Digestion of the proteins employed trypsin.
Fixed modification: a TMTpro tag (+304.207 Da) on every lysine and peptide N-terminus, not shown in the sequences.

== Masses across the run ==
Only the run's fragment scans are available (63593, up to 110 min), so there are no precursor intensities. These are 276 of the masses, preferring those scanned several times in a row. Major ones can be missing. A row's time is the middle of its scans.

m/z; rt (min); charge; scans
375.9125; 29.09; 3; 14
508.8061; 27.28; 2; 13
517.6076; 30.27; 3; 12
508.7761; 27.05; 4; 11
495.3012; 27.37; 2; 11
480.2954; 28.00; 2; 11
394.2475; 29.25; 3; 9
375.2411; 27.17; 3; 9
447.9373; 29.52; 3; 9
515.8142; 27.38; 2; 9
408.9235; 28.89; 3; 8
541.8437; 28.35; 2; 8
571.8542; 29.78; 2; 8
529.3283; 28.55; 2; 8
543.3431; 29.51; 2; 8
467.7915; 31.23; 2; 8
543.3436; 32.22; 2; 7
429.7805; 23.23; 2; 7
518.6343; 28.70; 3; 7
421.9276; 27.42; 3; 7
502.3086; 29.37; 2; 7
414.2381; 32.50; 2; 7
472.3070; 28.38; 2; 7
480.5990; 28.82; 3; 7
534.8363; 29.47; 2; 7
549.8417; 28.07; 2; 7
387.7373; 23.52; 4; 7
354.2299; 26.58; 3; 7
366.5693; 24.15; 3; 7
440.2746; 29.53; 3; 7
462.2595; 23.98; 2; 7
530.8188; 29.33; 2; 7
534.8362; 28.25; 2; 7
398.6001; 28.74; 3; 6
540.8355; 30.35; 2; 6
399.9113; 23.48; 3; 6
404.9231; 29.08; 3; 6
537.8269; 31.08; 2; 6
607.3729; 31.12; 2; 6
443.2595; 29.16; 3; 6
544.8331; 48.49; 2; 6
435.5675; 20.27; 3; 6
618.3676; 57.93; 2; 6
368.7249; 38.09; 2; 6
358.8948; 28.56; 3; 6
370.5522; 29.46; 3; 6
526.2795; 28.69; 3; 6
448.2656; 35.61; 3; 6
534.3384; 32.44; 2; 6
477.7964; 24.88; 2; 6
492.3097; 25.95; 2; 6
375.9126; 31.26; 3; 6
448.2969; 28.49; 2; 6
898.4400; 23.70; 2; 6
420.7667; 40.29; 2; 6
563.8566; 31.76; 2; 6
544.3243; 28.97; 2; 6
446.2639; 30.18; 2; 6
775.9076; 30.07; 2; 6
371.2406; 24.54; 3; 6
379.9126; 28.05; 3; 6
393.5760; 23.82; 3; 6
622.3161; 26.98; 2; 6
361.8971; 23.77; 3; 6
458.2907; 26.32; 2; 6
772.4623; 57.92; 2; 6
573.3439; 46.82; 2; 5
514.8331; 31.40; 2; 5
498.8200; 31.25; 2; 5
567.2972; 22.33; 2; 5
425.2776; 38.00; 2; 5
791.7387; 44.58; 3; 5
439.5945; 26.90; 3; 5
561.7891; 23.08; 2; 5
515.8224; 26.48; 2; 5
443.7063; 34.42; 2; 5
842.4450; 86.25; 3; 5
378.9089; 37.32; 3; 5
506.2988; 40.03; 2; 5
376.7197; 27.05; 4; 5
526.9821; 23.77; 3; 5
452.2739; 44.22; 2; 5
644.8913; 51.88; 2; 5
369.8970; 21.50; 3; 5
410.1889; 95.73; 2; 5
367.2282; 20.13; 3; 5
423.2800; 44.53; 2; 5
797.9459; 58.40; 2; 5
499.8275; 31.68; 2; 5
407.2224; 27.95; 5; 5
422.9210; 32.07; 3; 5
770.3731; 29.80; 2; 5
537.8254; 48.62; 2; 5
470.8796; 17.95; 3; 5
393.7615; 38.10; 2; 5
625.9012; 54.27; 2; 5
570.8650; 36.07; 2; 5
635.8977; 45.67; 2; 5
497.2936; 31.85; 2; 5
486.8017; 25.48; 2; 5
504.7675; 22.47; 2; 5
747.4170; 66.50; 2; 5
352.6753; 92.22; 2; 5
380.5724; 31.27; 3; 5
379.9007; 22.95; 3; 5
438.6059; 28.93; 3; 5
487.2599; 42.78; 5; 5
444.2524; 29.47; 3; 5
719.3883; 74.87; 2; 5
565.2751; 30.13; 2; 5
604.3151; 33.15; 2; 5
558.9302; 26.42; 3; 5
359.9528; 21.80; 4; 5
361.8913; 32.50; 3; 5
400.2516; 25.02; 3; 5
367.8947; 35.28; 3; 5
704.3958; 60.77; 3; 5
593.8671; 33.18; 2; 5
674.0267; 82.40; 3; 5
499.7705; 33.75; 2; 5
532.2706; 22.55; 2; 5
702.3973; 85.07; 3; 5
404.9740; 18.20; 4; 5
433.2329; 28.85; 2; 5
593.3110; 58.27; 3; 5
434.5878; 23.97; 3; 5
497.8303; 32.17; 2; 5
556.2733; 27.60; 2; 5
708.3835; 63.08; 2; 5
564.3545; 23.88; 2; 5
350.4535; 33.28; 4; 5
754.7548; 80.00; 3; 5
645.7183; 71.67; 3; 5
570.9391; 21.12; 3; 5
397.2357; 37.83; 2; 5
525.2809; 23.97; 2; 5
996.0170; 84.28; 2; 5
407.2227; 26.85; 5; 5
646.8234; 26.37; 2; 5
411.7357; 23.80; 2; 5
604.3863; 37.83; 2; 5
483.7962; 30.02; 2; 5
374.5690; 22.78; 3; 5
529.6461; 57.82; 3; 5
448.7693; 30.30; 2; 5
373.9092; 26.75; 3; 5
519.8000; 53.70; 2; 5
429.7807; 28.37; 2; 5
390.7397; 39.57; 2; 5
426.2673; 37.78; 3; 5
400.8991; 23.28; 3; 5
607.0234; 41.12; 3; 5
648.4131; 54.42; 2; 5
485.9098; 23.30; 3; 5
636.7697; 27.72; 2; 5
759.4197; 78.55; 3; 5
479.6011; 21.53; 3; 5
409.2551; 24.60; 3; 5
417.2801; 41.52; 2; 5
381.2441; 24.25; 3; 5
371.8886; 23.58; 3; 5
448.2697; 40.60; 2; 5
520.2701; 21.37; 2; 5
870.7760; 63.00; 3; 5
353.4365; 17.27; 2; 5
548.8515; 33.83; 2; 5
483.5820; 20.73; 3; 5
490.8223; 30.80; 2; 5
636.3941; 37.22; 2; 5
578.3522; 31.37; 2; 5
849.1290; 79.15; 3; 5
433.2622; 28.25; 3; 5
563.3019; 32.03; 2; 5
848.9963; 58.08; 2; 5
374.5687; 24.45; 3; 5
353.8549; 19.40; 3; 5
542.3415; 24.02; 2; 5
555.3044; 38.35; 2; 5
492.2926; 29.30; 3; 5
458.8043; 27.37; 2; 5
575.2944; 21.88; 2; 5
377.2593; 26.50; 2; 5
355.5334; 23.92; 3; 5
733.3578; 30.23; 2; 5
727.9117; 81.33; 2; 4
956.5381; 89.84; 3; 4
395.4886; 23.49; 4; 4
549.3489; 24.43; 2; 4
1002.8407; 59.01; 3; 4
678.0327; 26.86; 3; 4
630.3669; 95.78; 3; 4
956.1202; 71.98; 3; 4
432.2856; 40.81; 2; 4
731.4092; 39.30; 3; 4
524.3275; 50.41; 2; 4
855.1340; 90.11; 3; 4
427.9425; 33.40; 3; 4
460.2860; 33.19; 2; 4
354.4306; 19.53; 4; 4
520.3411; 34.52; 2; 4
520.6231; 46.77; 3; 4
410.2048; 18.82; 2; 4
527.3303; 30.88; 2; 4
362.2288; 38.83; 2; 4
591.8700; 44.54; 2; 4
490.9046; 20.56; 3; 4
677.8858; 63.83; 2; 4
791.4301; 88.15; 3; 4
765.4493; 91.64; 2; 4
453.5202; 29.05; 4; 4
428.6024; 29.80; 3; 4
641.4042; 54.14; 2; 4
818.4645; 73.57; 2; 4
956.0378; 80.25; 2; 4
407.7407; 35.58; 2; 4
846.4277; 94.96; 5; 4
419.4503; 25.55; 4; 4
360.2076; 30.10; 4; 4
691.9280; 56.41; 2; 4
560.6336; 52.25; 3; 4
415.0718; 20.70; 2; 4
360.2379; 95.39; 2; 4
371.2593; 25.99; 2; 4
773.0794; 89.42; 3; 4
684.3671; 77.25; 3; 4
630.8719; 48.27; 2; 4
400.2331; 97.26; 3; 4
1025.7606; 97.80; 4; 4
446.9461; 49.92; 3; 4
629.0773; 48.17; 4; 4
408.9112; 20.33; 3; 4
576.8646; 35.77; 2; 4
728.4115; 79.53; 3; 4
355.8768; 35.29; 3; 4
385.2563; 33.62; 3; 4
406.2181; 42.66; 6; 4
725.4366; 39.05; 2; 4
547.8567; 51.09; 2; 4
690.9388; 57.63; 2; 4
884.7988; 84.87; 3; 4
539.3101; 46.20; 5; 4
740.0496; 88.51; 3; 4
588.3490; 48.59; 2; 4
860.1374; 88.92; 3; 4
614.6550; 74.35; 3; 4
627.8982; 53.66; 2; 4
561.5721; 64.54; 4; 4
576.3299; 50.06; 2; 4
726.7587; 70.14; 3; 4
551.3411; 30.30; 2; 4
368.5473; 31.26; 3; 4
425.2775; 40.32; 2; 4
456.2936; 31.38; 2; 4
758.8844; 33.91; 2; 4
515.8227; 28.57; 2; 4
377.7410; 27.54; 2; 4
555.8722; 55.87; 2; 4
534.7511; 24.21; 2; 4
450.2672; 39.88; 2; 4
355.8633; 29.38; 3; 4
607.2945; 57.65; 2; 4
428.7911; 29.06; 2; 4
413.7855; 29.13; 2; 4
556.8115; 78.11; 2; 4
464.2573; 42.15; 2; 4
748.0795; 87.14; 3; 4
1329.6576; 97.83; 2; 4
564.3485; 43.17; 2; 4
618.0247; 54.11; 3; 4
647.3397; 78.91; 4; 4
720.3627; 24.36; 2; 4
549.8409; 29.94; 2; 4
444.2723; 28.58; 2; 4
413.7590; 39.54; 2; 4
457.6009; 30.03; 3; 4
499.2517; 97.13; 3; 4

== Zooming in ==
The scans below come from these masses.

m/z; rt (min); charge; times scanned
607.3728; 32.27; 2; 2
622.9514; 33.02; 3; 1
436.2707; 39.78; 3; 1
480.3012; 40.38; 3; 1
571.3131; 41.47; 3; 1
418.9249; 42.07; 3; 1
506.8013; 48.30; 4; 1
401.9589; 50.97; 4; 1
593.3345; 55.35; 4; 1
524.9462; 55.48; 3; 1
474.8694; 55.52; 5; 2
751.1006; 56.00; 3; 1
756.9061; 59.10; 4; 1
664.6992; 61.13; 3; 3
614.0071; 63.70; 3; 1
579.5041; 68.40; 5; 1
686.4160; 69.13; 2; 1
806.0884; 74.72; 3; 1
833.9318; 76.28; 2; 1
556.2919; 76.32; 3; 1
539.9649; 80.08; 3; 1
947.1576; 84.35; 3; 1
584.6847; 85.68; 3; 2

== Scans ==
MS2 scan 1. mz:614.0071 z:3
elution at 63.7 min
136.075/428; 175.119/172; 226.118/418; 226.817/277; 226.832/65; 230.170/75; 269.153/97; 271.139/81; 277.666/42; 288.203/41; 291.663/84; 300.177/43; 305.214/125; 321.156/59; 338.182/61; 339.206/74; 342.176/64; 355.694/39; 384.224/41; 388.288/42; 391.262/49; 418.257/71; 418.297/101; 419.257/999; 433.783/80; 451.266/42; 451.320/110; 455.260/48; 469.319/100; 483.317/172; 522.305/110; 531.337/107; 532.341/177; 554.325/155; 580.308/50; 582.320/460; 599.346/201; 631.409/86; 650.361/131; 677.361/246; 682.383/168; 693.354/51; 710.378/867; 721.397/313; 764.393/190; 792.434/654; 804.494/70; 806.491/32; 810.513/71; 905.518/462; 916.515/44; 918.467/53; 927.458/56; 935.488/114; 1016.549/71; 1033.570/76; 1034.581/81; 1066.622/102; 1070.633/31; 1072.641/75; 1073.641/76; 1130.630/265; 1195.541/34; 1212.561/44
Ion assignments: 175.119 [y1 +R]; 338.182 [y2 +Y]; 451.266 [y3 +L]; 522.305 [y4 +A]; 650.361 [y5 +Q]; 721.397 [y6 +A]; 792.434 [y7 +A]; 905.518 [y8 +I]; 1033.570 [y9 +Q]; 1130.630 [y10 +P]; 419.257 [b1 +N]; 582.320 [b2 +Y]; 710.378 [b3 +Q]; 935.488 [b5 +PQ]; 321.156 [y2-NH3]; 1016.549 [y9-NH3]; 693.354 [b3-NH3]; 918.467 [b5-NH3]; 391.262 [a1]; 554.325 [a2]; 682.383 [a3]; 226.118 [internal QP]; 271.139 [internal AAQ]; 342.176 [internal AAQA]; 384.224 [internal QIAA]; 136.075 [Y immonium]; 305.214 [cleaved tag]; 1034.581 [y9 13C]
Proposed sequence: NYQPQIAAQALYR (prob. 99%)

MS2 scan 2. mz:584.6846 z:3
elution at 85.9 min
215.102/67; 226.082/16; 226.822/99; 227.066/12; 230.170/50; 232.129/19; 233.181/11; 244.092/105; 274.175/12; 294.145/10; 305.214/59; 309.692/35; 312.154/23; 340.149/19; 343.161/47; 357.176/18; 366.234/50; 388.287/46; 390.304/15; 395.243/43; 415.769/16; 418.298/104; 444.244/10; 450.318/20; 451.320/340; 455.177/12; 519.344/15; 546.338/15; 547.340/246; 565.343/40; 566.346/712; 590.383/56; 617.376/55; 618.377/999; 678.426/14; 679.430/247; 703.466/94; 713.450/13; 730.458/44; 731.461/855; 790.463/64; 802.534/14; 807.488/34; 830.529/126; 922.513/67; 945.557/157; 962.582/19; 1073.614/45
Ion assignments: 451.320 [y1 +K]; 566.346 [y2 +D]; 679.430 [y3 +L]; 807.488 [y4 +Q]; 922.513 [y5 +D]; 418.298 [b1 +L]; 547.340 [b2 +E]; 618.377 [b3 +A]; 731.461 [b4 +I]; 830.529 [b5 +V]; 945.557 [b6 +D]; 1073.614 [b7 +Q]; 790.463 [y4-NH3]; 395.243 [y4-H2O++]; 713.450 [b4-H2O]; 390.304 [a1]; 519.344 [a2]; 590.383 [a3]; 703.466 [a4]; 802.534 [a5]; 215.102 [internal VD]; 244.092 [internal DQ]; 343.161 [internal VDQ]; 357.176 [internal DQL]; 305.214 [cleaved tag]
Proposed sequence: LEAIVDQLDK (prob. 99%)

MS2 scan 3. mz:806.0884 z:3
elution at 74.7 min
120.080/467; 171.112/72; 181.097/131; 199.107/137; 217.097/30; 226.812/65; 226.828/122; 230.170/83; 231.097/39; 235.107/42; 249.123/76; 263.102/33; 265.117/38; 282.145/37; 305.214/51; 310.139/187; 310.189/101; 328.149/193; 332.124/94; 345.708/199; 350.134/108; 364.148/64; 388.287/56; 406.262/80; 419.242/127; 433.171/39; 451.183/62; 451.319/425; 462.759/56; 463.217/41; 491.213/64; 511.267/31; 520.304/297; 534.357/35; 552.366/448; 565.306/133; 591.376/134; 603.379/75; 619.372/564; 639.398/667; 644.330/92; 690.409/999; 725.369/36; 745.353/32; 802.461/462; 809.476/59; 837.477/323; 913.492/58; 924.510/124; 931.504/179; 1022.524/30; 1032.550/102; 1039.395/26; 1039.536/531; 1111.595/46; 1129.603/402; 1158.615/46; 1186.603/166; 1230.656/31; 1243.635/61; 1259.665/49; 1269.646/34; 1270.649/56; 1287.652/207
Ion assignments: 451.319 [y1 +K]; 552.366 [y2 +T]; 639.398 [y3 +S]; 802.461 [y4 +Y]; 931.504 [y5 +E]; 1032.550 [y6 +T]; 1129.603 [y7 +P]; 565.306 [y7++]; 1230.656 [y8 +T]; 406.262 [b1 +T]; 520.304 [b2 +N]; 619.372 [b3 +V]; 690.409 [b4 +A]; 837.477 [b5 +F]; 924.510 [b6 +S]; 1039.536 [b7 +D]; 1186.603 [b8 +F]; 1287.652 [b9 +T]; 534.357 [y2-H2O]; 913.492 [y5-H2O]; 1111.595 [y7-H2O]; 1269.646 [b9-H2O]; 591.376 [a3]; 1158.615 [a8]; 171.112 [internal VA]; 181.097 [internal TP-H2O]; 199.107 [internal TP]; 217.097 [internal FS-H2O]; 231.097 [internal TE]; 235.107 [internal FS]; 249.123 [internal FT]; 263.102 [internal DF]; 310.139 [internal PTE-H2O]; 328.149 [internal PTE]; 332.124 [internal FSD-H2O]; 350.134 [internal FSD]; 364.148 [internal DFT]; 451.183 [internal SDFT]; 491.213 [internal PTEY]; 120.080 [F immonium]; 305.214 [cleaved tag]
Proposed sequence: TNVAFSDFTPTEYSTK (prob. 99%)

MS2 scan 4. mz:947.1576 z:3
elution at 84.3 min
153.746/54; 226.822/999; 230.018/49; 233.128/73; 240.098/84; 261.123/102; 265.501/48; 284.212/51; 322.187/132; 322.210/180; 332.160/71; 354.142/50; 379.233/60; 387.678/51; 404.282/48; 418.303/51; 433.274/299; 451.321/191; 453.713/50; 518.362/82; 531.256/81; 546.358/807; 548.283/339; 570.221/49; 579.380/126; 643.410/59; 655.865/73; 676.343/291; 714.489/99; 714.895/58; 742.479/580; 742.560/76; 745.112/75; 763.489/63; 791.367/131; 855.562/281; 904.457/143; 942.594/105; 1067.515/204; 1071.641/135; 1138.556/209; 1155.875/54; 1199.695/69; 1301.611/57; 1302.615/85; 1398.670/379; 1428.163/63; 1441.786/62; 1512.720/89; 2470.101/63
Ion assignments: 322.187 [y2 +FR]; 548.283 [y4 +PE]; 676.343 [y5 +Q]; 791.367 [y6 +D]; 904.457 [y7 +L]; 1067.515 [y8 +Y]; 1138.556 [y9 +A]; 1301.611 [y10 +Y]; 1398.670 [y11 +P]; 1512.720 [y12 +N]; 433.274 [b1 +Q]; 546.358 [b2 +I]; 643.410 [b3 +P]; 742.479 [b4 +V]; 855.562 [b5 +L]; 942.594 [b6 +S]; 1071.641 [b7 +E]; 1199.695 [b8 +Q]; 1441.786 [b10 +QN]; 531.256 [y4-NH3]; 387.678 [y6-NH3++]; 518.362 [a2]; 714.489 [a4]; 233.128 [internal PY-CO]; 261.123 [internal PY]; 332.160 [internal PYA]; 1302.615 [y10 13C]
Proposed sequence: QIPVLSEQQNPYAYLDQPEFR (prob. 99%)

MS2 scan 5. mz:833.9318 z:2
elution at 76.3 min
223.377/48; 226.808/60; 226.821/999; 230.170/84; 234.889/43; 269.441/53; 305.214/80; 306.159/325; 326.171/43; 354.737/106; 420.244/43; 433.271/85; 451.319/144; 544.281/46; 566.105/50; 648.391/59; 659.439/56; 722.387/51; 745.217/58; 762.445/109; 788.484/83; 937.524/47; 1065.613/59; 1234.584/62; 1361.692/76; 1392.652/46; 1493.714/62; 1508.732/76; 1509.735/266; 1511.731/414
Ion assignments: 306.159 [y2 +MR]; 1234.584 [y10]; 433.271 [b1 +Q]; 659.439 [b3 +LL]; 788.484 [b4 +E]; 1361.692 [b9]; 305.214 [cleaved tag]
Proposed sequence: QLLEQMQADMR (prob. 90%)

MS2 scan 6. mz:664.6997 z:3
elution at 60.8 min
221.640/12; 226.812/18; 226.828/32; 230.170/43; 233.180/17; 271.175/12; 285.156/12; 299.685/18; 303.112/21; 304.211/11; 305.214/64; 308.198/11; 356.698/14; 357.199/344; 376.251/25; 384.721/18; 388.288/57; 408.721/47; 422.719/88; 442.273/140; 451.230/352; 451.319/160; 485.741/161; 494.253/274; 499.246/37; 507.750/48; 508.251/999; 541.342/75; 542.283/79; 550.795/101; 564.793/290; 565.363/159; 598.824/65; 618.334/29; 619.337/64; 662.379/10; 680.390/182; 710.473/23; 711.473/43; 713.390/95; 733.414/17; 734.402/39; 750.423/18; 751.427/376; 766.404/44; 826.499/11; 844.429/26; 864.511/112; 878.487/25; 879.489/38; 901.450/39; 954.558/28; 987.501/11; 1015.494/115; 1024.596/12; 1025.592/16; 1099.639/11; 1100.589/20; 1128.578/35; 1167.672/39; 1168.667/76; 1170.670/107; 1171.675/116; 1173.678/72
Ion assignments: 451.319 [y1 +K]; 565.363 [y2 +N]; 680.390 [y3 +D]; 751.427 [y4 +A]; 864.511 [y5 +I]; 442.273 [b1 +H]; 221.640 [b1++]; 541.342 [b2 +V]; 271.175 [b2++]; 299.685 [b3++ +G]; 713.390 [b4 +D]; 357.199 [b4++]; 844.429 [b5 +M]; 422.719 [b5++]; 901.450 [b6 +G]; 451.230 [b6++]; 1015.494 [b7 +N]; 508.251 [b7++]; 1128.578 [b8 +L]; 564.793 [b8++]; 662.379 [y3-H2O]; 733.414 [y4-H2O]; 734.402 [y4-NH3]; 499.246 [b7-H2O++]; 987.501 [a7]; 1100.589 [a8]; 285.156 [internal GNL]; 303.112 [internal MGN]; 305.214 [cleaved tag]
Proposed sequence: HVGDMGNLIADNK (prob. 99%)
Probably co-isolated: AGADFIK, 2+, precursor 665.40. Ions: 619.337 [b4]; 711.473 [y3]; 766.404 [b5]; 826.499 [y4]; 879.489 [b6]; 954.558 [y6]

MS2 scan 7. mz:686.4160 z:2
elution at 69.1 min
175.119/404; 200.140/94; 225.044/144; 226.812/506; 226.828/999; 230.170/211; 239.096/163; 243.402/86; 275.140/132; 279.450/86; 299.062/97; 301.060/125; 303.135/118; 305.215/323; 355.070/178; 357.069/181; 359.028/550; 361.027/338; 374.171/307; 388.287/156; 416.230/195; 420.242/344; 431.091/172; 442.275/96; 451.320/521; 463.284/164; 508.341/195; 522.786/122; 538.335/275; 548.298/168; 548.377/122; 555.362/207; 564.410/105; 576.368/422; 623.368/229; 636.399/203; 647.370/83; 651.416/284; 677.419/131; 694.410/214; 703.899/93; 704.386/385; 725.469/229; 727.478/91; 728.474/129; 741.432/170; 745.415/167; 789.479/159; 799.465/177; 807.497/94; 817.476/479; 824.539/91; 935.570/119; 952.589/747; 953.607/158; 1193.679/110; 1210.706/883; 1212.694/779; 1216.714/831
Ion assignments: 175.119 [y1 +R]; 555.362 [y5]; 725.469 [y7 +GI]; 824.539 [y8 +V]; 952.589 [y9 +Q]; 420.242 [b1 +D]; 548.298 [b2 +Q]; 647.370 [b3 +V]; 704.386 [b4 +G]; 817.476 [b5 +I]; 538.335 [y5-NH3]; 651.416 [y6-NH3]; 935.570 [y9-NH3]; 799.465 [b5-H2O]; 789.479 [a5]; 677.419 [parent-H2O++]; 305.215 [cleaved tag]
Proposed sequence: DQVGIPALVR (prob. 99%)

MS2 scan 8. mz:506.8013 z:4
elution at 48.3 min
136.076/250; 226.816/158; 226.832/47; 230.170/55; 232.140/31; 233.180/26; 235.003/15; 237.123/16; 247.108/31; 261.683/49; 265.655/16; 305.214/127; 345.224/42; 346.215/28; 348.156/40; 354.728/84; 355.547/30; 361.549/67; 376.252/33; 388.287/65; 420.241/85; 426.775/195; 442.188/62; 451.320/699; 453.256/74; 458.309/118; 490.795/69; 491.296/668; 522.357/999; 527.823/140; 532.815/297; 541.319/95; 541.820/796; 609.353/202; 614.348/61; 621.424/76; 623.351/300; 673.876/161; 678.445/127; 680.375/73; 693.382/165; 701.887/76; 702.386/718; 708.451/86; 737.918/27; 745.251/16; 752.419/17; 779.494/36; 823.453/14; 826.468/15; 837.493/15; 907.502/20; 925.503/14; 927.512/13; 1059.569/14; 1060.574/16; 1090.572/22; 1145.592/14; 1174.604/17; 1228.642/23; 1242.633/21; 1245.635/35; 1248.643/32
Ion assignments: 451.320 [y1 +K]; 522.357 [y2 +A]; 261.683 [y2++]; 621.424 [y3 +V]; 678.445 [y4 +G]; 779.494 [y5 +T]; 420.241 [b1 +D]; 426.775 [b2++ +K]; 491.296 [b3++ +E]; 541.820 [b4++ +T]; 623.351 [b5++ +Y]; 673.876 [b6++ +T]; 702.386 [b7++ +G]; 532.815 [b4-H2O++]; 614.348 [b5-H2O++]; 693.382 [b7-H2O++]; 136.076 [Y immonium]; 305.214 [cleaved tag]
Proposed sequence: DKETYTGVAK (prob. 99%)

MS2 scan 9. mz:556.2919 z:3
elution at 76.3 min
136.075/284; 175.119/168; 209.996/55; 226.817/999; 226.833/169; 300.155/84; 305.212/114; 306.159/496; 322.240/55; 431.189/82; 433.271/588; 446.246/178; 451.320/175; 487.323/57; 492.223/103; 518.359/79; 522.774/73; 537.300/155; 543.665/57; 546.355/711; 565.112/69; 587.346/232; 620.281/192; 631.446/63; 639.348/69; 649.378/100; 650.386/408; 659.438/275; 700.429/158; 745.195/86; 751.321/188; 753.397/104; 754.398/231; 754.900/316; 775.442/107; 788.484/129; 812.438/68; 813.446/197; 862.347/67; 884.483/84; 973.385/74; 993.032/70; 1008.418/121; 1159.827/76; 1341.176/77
The same neutral mass as scan 5, in a different charge state and at about the same time. Recurring here: scan 5's b1, b3, b4 and y2.
Ion assignments: 175.119 [y1 +R]; 306.159 [y2 +M]; 492.223 [y4 +AD]; 620.281 [y5 +Q]; 751.321 [y6 +M]; 1008.418 [y8 +EQ]; 433.271 [b1 +Q]; 546.355 [b2 +L]; 659.438 [b3 +L]; 788.484 [b4 +E]; 862.347 [y7-NH3]; 431.189 [y7-H2O++]; 518.359 [a2]; 631.446 [a3]; 305.212 [cleaved tag]
Proposed sequence: QLLEQMQADMR (prob. 99%)

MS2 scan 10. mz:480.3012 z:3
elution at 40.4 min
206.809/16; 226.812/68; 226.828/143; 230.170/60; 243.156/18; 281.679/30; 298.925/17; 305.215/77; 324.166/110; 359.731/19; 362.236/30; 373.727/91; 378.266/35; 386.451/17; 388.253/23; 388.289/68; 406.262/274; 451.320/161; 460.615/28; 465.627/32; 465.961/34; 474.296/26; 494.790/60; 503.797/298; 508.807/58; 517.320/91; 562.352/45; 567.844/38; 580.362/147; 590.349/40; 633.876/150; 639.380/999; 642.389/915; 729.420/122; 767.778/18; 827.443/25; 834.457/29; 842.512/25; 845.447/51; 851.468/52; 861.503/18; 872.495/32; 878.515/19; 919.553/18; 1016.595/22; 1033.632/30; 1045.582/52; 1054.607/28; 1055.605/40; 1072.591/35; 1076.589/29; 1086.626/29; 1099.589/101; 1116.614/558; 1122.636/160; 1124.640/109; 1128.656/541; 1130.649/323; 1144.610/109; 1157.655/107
Ion assignments: 451.320 [y1 +K]; 580.362 [y2 +E]; 1033.632 [y6]; 517.320 [y6++]; 406.262 [b1 +T]; 590.349 [b3 +PS]; 373.727 [b4++ +R]; 494.790 [b6++ +LE]; 281.679 [y2-H2O++]; 919.553 [y5-NH3]; 508.807 [y6-NH3++]; 729.420 [b4-NH3]; 842.512 [b5-NH3]; 378.266 [a1]; 562.352 [a3]; 474.296 [parent-H2O+++]; 305.215 [cleaved tag]
Proposed sequence: TPSRLEK (prob. 98%)

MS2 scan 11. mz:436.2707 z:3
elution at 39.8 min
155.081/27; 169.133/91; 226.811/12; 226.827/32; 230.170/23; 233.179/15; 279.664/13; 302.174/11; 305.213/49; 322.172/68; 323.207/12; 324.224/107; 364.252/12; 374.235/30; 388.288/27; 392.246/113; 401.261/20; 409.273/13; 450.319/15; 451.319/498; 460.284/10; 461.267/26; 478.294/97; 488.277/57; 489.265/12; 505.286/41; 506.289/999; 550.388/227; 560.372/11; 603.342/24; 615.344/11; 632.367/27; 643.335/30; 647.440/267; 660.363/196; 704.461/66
Ion assignments: 451.319 [y1 +K]; 550.388 [y2 +V]; 647.440 [y3 +P]; 324.224 [y3++]; 704.461 [y4 +G]; 401.261 [y5++ +P]; 392.246 [b1 +S]; 506.289 [b2 +N]; 603.342 [b3 +P]; 660.363 [b4 +G]; 488.277 [b2-H2O]; 489.265 [b2-NH3]; 643.335 [b4-NH3]; 364.252 [a1]; 478.294 [a2]; 632.367 [a4]; 155.081 [internal PG]; 305.213 [cleaved tag]
Proposed sequence: SNPGPVK (prob. 99%)

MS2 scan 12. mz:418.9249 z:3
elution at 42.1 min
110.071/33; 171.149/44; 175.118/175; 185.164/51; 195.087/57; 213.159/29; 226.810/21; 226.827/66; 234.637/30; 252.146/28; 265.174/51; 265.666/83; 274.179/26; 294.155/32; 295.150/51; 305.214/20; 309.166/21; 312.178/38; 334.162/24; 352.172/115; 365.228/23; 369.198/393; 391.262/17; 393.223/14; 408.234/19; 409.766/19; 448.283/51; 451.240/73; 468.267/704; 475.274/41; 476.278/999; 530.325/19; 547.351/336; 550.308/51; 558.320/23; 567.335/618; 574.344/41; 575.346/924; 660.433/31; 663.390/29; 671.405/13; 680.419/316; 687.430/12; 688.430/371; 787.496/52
Ion assignments: 175.118 [y1 +R]; 312.178 [y2 +H]; 369.198 [y3 +G]; 468.267 [y4 +V]; 234.637 [y4++]; 567.335 [y5 +V]; 680.419 [y6 +I]; 476.278 [b2 +NG]; 575.346 [b3 +V]; 688.430 [b4 +I]; 787.496 [b5 +V]; 295.150 [y2-NH3]; 352.172 [y3-NH3]; 451.240 [y4-NH3]; 550.308 [y5-NH3]; 663.390 [y6-NH3]; 558.320 [b3-NH3]; 671.405 [b4-NH3]; 391.262 [a1]; 448.283 [a2]; 547.351 [a3]; 660.433 [a4]; 185.164 [internal VI-CO]; 195.087 [internal GH]; 213.159 [internal VI]; 294.155 [internal VGH]; 393.223 [internal VVGH]; 110.071 [H immonium]; 305.214 [cleaved tag]
Proposed sequence: NGVIVVGHR (prob. 99%)

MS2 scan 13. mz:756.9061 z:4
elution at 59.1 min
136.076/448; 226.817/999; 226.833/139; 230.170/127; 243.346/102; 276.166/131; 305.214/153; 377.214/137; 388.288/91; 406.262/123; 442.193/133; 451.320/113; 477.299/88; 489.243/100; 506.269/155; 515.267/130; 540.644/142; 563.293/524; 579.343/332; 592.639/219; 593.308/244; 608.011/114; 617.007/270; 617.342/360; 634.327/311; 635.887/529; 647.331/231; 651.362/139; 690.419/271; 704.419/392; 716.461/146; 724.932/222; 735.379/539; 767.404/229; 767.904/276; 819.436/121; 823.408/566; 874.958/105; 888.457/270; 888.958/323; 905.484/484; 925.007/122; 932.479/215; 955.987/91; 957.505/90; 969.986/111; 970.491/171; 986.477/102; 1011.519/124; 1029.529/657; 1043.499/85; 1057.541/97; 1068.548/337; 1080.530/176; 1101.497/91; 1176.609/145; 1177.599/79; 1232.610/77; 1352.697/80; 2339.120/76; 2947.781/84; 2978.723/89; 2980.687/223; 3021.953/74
Ion assignments: 489.243 [y4]; 932.479 [y9]; 1029.529 [y10 +P]; 515.267 [y10++]; 1176.609 [y11 +F]; 579.343 [b4++]; 635.887 [b5++ +L]; 704.419 [b6++ +H]; 925.007 [b10++]; 617.007 [b10+++]; 1011.519 [y10-H2O]; 506.269 [y10-H2O++]; 442.193 [internal PNTE]; 136.076 [Y immonium]; 305.214 [cleaved tag]; 617.342 [b10+++ 13C]
Proposed sequence: KYQELHPNTEFPGTATIQADR (prob. 90%)

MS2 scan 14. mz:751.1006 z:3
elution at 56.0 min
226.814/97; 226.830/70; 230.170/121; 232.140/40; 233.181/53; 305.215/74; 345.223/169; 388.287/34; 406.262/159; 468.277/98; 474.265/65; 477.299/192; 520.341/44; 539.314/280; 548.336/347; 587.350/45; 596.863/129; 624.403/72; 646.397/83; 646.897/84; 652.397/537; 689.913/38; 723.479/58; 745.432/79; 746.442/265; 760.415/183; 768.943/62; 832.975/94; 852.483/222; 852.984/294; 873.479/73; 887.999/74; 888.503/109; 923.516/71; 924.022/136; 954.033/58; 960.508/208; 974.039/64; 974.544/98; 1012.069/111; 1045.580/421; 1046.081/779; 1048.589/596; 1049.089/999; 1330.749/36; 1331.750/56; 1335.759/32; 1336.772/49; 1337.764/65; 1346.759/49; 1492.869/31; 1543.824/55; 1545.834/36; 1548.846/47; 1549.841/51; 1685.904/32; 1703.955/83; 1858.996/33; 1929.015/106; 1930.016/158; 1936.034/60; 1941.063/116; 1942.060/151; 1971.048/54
Ion assignments: 232.140 [y2 +GR]; 345.223 [y3 +L]; 474.265 [y4 +E]; 587.350 [y5 +I]; 873.479 [y8 +SAQ]; 960.508 [y9 +S]; 746.442 [y11++ +KV]; 1703.955 [y13 +PD]; 852.483 [y13++]; 887.999 [y14++ +A]; 923.516 [y15++ +A]; 406.262 [b1 +T]; 477.299 [b2 +A]; 548.336 [b3 +A]; 760.415 [b5 +PD]; 596.863 [b6++ +K]; 646.397 [b7++ +V]; 689.913 [b8++ +S]; 768.943 [b10++ +SA]; 832.975 [b11++ +Q]; 954.033 [b13++ +IE]; 520.341 [a3]; 305.215 [cleaved tag]; 646.897 [b7++ 13C]; 852.984 [y13++ 13C]; 888.503 [y14++ 13C]; 924.022 [y15++ 13C]
Proposed sequence: TAAPDKVSSAQIELGR (prob. 99%)

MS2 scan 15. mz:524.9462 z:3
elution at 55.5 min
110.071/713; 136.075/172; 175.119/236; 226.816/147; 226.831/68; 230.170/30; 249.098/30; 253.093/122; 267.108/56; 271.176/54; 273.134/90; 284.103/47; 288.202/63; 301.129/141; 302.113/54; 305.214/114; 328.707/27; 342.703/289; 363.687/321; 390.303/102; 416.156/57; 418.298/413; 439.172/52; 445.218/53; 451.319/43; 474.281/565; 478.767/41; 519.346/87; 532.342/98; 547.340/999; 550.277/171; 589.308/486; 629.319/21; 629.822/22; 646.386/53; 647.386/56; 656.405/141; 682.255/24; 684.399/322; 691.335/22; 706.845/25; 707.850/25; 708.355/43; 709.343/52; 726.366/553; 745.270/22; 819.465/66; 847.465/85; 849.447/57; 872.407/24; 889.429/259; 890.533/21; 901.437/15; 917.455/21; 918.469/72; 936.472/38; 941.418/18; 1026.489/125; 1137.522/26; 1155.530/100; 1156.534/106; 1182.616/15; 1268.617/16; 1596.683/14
Ion assignments: 175.119 [y1 +R]; 288.202 [y2 +L]; 474.281 [y3 +W]; 589.308 [y4 +D]; 726.366 [y5 +H]; 363.687 [y5++]; 889.429 [y6 +Y]; 445.218 [y6++]; 1026.489 [y7 +H]; 1155.530 [y8 +E]; 418.298 [b1 +I]; 547.340 [b2 +E]; 684.399 [b3 +H]; 342.703 [b3++]; 847.465 [b4 +Y]; 550.277 [b6++ +HD]; 271.176 [y2-NH3]; 708.355 [y5-H2O]; 709.343 [y5-NH3]; 872.407 [y6-NH3]; 1137.522 [y8-H2O]; 390.303 [a1]; 519.346 [a2]; 656.405 [a3]; 819.465 [a4]; 249.098 [internal EH-H2O]; 253.093 [internal HD]; 267.108 [internal EH]; 273.134 [internal HY-CO]; 301.129 [internal HY]; 302.113 [internal DW]; 416.156 [internal YHD]; 439.172 [internal HDW]; 110.071 [H immonium]; 136.075 [Y immonium]; 305.214 [cleaved tag]; 1156.534 [y8 13C]
Proposed sequence: IEHYHDWLR (prob. 99%)

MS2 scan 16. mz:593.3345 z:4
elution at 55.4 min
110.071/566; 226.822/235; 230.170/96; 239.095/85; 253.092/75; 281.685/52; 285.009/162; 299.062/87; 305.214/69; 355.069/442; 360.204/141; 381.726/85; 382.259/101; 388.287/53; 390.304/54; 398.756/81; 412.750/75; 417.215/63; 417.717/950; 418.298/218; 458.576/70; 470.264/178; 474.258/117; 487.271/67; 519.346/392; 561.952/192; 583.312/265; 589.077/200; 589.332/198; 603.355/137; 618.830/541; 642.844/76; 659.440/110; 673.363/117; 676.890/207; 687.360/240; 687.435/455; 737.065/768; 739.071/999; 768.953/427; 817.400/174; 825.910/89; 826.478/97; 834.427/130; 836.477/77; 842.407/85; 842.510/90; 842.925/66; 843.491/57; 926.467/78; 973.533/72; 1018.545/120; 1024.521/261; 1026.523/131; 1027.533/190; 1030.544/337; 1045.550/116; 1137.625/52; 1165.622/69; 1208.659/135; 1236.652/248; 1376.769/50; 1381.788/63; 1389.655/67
Ion assignments: 603.355 [y7++]; 676.890 [y8++ +F]; 768.953 [y10++ +LA]; 360.204 [b3++ +REE]; 834.427 [b4 +D]; 417.717 [b4++]; 474.258 [b5++ +L]; 1018.545 [b6 +A]; 1165.622 [b7 +F]; 583.312 [b7++]; 1236.652 [b8 +A]; 618.830 [b8++]; 687.360 [b9++ +H]; 458.576 [b9+++]; 825.910 [b11++ +YN]; 817.400 [b4-NH3]; 1137.625 [a7]; 1208.659 [a8]; 589.077 [parent-NH3++++]; 110.071 [H immonium]; 305.214 [cleaved tag]; 589.332 [parent-NH3++++ 13C]
Proposed sequence: REEDLAFAHYNLKR (prob. 99%)

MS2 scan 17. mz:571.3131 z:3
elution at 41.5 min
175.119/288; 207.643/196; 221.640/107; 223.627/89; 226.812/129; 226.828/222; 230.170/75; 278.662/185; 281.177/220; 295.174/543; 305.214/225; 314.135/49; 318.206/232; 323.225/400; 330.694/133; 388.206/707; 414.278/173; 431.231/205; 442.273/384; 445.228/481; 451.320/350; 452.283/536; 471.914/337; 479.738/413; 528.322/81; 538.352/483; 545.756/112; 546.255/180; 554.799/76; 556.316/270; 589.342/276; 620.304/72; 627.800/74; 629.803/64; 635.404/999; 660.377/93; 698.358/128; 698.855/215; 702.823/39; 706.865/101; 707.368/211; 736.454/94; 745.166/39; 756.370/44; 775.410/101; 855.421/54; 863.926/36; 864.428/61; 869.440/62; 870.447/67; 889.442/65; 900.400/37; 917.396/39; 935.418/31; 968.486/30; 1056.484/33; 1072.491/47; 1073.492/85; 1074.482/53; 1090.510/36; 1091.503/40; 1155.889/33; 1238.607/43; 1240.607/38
Ion assignments: 451.320 [y1 +K]; 538.352 [y2 +S]; 635.404 [y3 +P]; 318.206 [y3++]; 736.454 [y4 +T]; 452.283 [b1 +F]; 589.342 [b2 +H]; 295.174 [b2++]; 660.377 [b3 +A]; 330.694 [b3++]; 775.410 [b4 +D]; 388.206 [b4++]; 889.442 [b5 +N]; 445.228 [b5++]; 479.738 [b6-H2O++]; 305.214 [cleaved tag]
Proposed sequence: FHADNSTPSK (prob. 99%)

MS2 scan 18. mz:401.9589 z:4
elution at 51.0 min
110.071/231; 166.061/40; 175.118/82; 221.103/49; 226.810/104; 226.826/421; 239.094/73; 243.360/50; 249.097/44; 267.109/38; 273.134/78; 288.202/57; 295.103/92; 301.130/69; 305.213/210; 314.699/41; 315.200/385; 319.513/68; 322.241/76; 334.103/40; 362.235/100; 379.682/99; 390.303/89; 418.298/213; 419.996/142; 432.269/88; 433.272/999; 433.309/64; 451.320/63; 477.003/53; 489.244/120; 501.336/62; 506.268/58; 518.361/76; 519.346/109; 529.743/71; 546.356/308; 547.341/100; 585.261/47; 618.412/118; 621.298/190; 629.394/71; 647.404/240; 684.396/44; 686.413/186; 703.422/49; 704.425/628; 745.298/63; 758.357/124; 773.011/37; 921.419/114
Against scan 15, the neutral mass is about 31.99 Da heavier. The peaks in common include scan 15's b1, b2, b3, y1 and y2. Moved by the same mass, divided by the ion's charge: scan 15's y3 to 506.268, y4 to 621.298, y5 to 758.357, y5++ to 379.682, y6 to 921.419.
Ion assignments: 175.118 [y1 +R]; 288.202 [y2 +L]; 506.268 [y3 +W(+31.99)]; 621.298 [y4 +D]; 758.357 [y5 +H]; 379.682 [y5++]; 921.419 [y6 +Y]; 529.743 [y7++ +H]; 418.298 [b1 +I]; 547.341 [b2 +E]; 684.396 [b3 +H]; 489.244 [y3-NH3]; 585.261 [y8-H2O++]; 390.303 [a1]; 519.346 [a2]; 110.071 [H immonium]; 305.213 [cleaved tag]
Proposed sequence: IEHYHDW(+31.99)LR (prob. 90%)

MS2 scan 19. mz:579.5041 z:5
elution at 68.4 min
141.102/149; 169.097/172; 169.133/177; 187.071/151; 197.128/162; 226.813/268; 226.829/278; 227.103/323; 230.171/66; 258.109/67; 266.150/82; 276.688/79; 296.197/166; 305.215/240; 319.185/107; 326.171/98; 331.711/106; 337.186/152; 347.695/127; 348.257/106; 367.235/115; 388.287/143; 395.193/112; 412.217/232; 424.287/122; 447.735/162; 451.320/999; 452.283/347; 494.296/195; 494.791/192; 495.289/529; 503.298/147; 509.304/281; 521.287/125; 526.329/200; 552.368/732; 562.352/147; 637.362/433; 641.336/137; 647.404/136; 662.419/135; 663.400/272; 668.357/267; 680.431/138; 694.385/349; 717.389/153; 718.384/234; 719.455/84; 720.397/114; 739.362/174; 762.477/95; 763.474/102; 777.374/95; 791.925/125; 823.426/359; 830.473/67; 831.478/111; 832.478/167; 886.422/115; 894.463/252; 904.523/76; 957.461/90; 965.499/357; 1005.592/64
Ion assignments: no assignments
Proposed sequence: unknown

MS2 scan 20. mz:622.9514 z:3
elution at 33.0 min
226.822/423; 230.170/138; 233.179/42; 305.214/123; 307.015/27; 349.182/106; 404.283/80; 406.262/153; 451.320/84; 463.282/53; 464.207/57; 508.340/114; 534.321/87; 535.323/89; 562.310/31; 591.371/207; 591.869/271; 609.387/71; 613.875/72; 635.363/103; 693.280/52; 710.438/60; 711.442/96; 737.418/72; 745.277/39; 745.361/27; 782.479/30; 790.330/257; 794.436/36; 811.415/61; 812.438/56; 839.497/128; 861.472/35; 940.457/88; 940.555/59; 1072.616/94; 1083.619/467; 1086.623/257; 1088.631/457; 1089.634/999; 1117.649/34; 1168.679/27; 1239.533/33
Ion assignments: 349.182 [y3 +SSR]; 464.207 [y4 +D]; 693.280 [y6 +ND]; 790.330 [y7 +P]; 404.283 [b1 +V]; 811.415 [b4 +YED]; 940.457 [b5 +E]; 305.214 [cleaved tag]
Proposed sequence: VYEDEHPNDDSSR (prob. 90%)
Probably co-isolated: TGATTGK, 2+, precursor 622.38. Ions: 451.320 [y1]; 463.282 [b2]; 508.340 [y2]; 534.321 [b3]; 609.387 [y3]; 635.363 [b4]; 710.438 [y4]

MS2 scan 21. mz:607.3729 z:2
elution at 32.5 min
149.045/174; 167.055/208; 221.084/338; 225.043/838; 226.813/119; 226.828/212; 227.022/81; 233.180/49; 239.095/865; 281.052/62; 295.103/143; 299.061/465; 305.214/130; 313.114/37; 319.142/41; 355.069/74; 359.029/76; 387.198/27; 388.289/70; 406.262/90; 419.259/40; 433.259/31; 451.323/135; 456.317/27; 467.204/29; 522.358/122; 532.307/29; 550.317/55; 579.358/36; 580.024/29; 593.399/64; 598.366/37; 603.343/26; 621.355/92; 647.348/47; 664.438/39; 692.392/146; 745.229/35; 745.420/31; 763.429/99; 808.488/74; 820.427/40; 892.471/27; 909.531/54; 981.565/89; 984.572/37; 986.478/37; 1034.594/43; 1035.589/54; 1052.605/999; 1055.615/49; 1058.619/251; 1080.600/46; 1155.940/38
Ion assignments: 451.323 [y1 +K]; 522.358 [y2 +A]; 593.399 [y3 +A]; 664.438 [y4 +A]; 808.488 [y6 +SG]; 406.262 [b1 +T]; 550.317 [b3 +SG]; 621.355 [b4 +A]; 692.392 [b5 +A]; 763.429 [b6 +A]; 532.307 [b3-H2O]; 603.343 [b4-H2O]; 745.420 [b6-H2O]; 598.366 [parent-H2O++]; 305.214 [cleaved tag]
Proposed sequence: TSGAAAK (prob. 40%); TSAGAAK (prob. 30%)

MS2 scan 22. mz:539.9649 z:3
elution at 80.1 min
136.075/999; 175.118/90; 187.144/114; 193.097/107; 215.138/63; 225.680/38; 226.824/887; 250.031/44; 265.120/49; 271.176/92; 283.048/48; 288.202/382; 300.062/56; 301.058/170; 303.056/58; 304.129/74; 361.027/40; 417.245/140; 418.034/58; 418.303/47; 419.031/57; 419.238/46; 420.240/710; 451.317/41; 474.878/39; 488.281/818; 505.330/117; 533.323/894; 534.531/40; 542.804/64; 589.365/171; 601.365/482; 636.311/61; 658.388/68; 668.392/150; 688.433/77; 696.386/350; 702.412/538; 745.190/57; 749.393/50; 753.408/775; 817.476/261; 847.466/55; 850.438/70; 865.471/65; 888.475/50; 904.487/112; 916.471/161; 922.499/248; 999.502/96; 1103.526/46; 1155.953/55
Ion assignments: 175.118 [y1 +R]; 288.202 [y2 +L]; 417.245 [y3 +E]; 488.281 [y4 +A]; 601.365 [y5 +L]; 702.412 [y6 +T]; 865.471 [y7 +Y]; 922.499 [y8 +G]; 420.240 [b1 +D]; 533.323 [b2 +L]; 696.386 [b3 +Y]; 753.408 [b4 +G]; 916.471 [b5 +Y]; 271.176 [y2-NH3]; 847.466 [y7-H2O]; 904.487 [y8-H2O]; 999.502 [b6-H2O]; 505.330 [a2]; 668.392 [a3]; 888.475 [a5]; 187.144 [internal TL-CO]; 215.138 [internal TL]; 136.075 [Y immonium]
Proposed sequence: DLYGYTLAELR (prob. 99%)

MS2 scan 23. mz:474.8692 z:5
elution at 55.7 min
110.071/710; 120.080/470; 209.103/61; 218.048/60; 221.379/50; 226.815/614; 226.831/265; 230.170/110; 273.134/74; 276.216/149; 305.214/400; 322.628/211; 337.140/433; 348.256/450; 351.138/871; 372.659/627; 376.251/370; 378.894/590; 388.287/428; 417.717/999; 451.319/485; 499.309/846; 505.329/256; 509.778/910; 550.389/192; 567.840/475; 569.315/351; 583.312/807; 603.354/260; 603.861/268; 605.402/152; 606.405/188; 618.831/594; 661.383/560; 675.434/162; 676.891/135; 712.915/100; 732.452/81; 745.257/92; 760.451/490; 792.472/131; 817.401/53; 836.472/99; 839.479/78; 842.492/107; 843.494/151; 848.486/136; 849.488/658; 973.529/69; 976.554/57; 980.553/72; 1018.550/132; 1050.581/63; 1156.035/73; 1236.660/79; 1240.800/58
The same neutral mass as scan 16, at another charge and at about the same time. Recurring here: that scan's b4++, b6, b7++, b8, b8++, y7++ and y8++.
Ion assignments: 499.309 [y5++]; 567.840 [y6++ +H]; 378.894 [y6+++]; 603.354 [y7++ +A]; 676.891 [y8++ +F]; 417.717 [b4++]; 1018.550 [b6 +LA]; 509.778 [b6++]; 583.312 [b7++ +F]; 1236.660 [b8 +A]; 618.831 [b8++]; 817.401 [b4-NH3]; 209.103 [internal AH]; 110.071 [H immonium]; 120.080 [F immonium]; 305.214 [cleaved tag]; 603.861 [y7++ 13C]
Proposed sequence: REEDLAFAHYNLKR (prob. 90%)

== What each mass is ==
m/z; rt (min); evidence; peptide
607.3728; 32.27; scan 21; TSGAAAK (only a guess)
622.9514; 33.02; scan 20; VYEDEHPNDDSSR
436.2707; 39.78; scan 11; SNPGPVK
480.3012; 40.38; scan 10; TPSRLEK
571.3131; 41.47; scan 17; FHADNSTPSK
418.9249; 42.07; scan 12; NGVIVVGHR
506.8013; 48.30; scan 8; DKETYTGVAK
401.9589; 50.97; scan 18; IEHYHDW(+31.99)LR
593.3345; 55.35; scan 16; REEDLAFAHYNLKR
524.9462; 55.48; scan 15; IEHYHDWLR
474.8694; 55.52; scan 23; REEDLAFAHYNLKR
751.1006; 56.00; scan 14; TAAPDKVSSAQIELGR
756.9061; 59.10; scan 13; KYQELHPNTEFPGTATIQADR
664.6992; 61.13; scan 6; HVGDMGNLIADNK
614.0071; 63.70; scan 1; NYQPQIAAQALYR
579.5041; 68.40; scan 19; unknown
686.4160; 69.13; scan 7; DQVGIPALVR
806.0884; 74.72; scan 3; TNVAFSDFTPTEYSTK
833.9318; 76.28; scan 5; QLLEQMQADMR
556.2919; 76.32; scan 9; QLLEQMQADMR
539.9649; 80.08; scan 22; DLYGYTLAELR
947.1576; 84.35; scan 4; QIPVLSEQQNPYAYLDQPEFR
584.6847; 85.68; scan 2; LEAIVDQLDK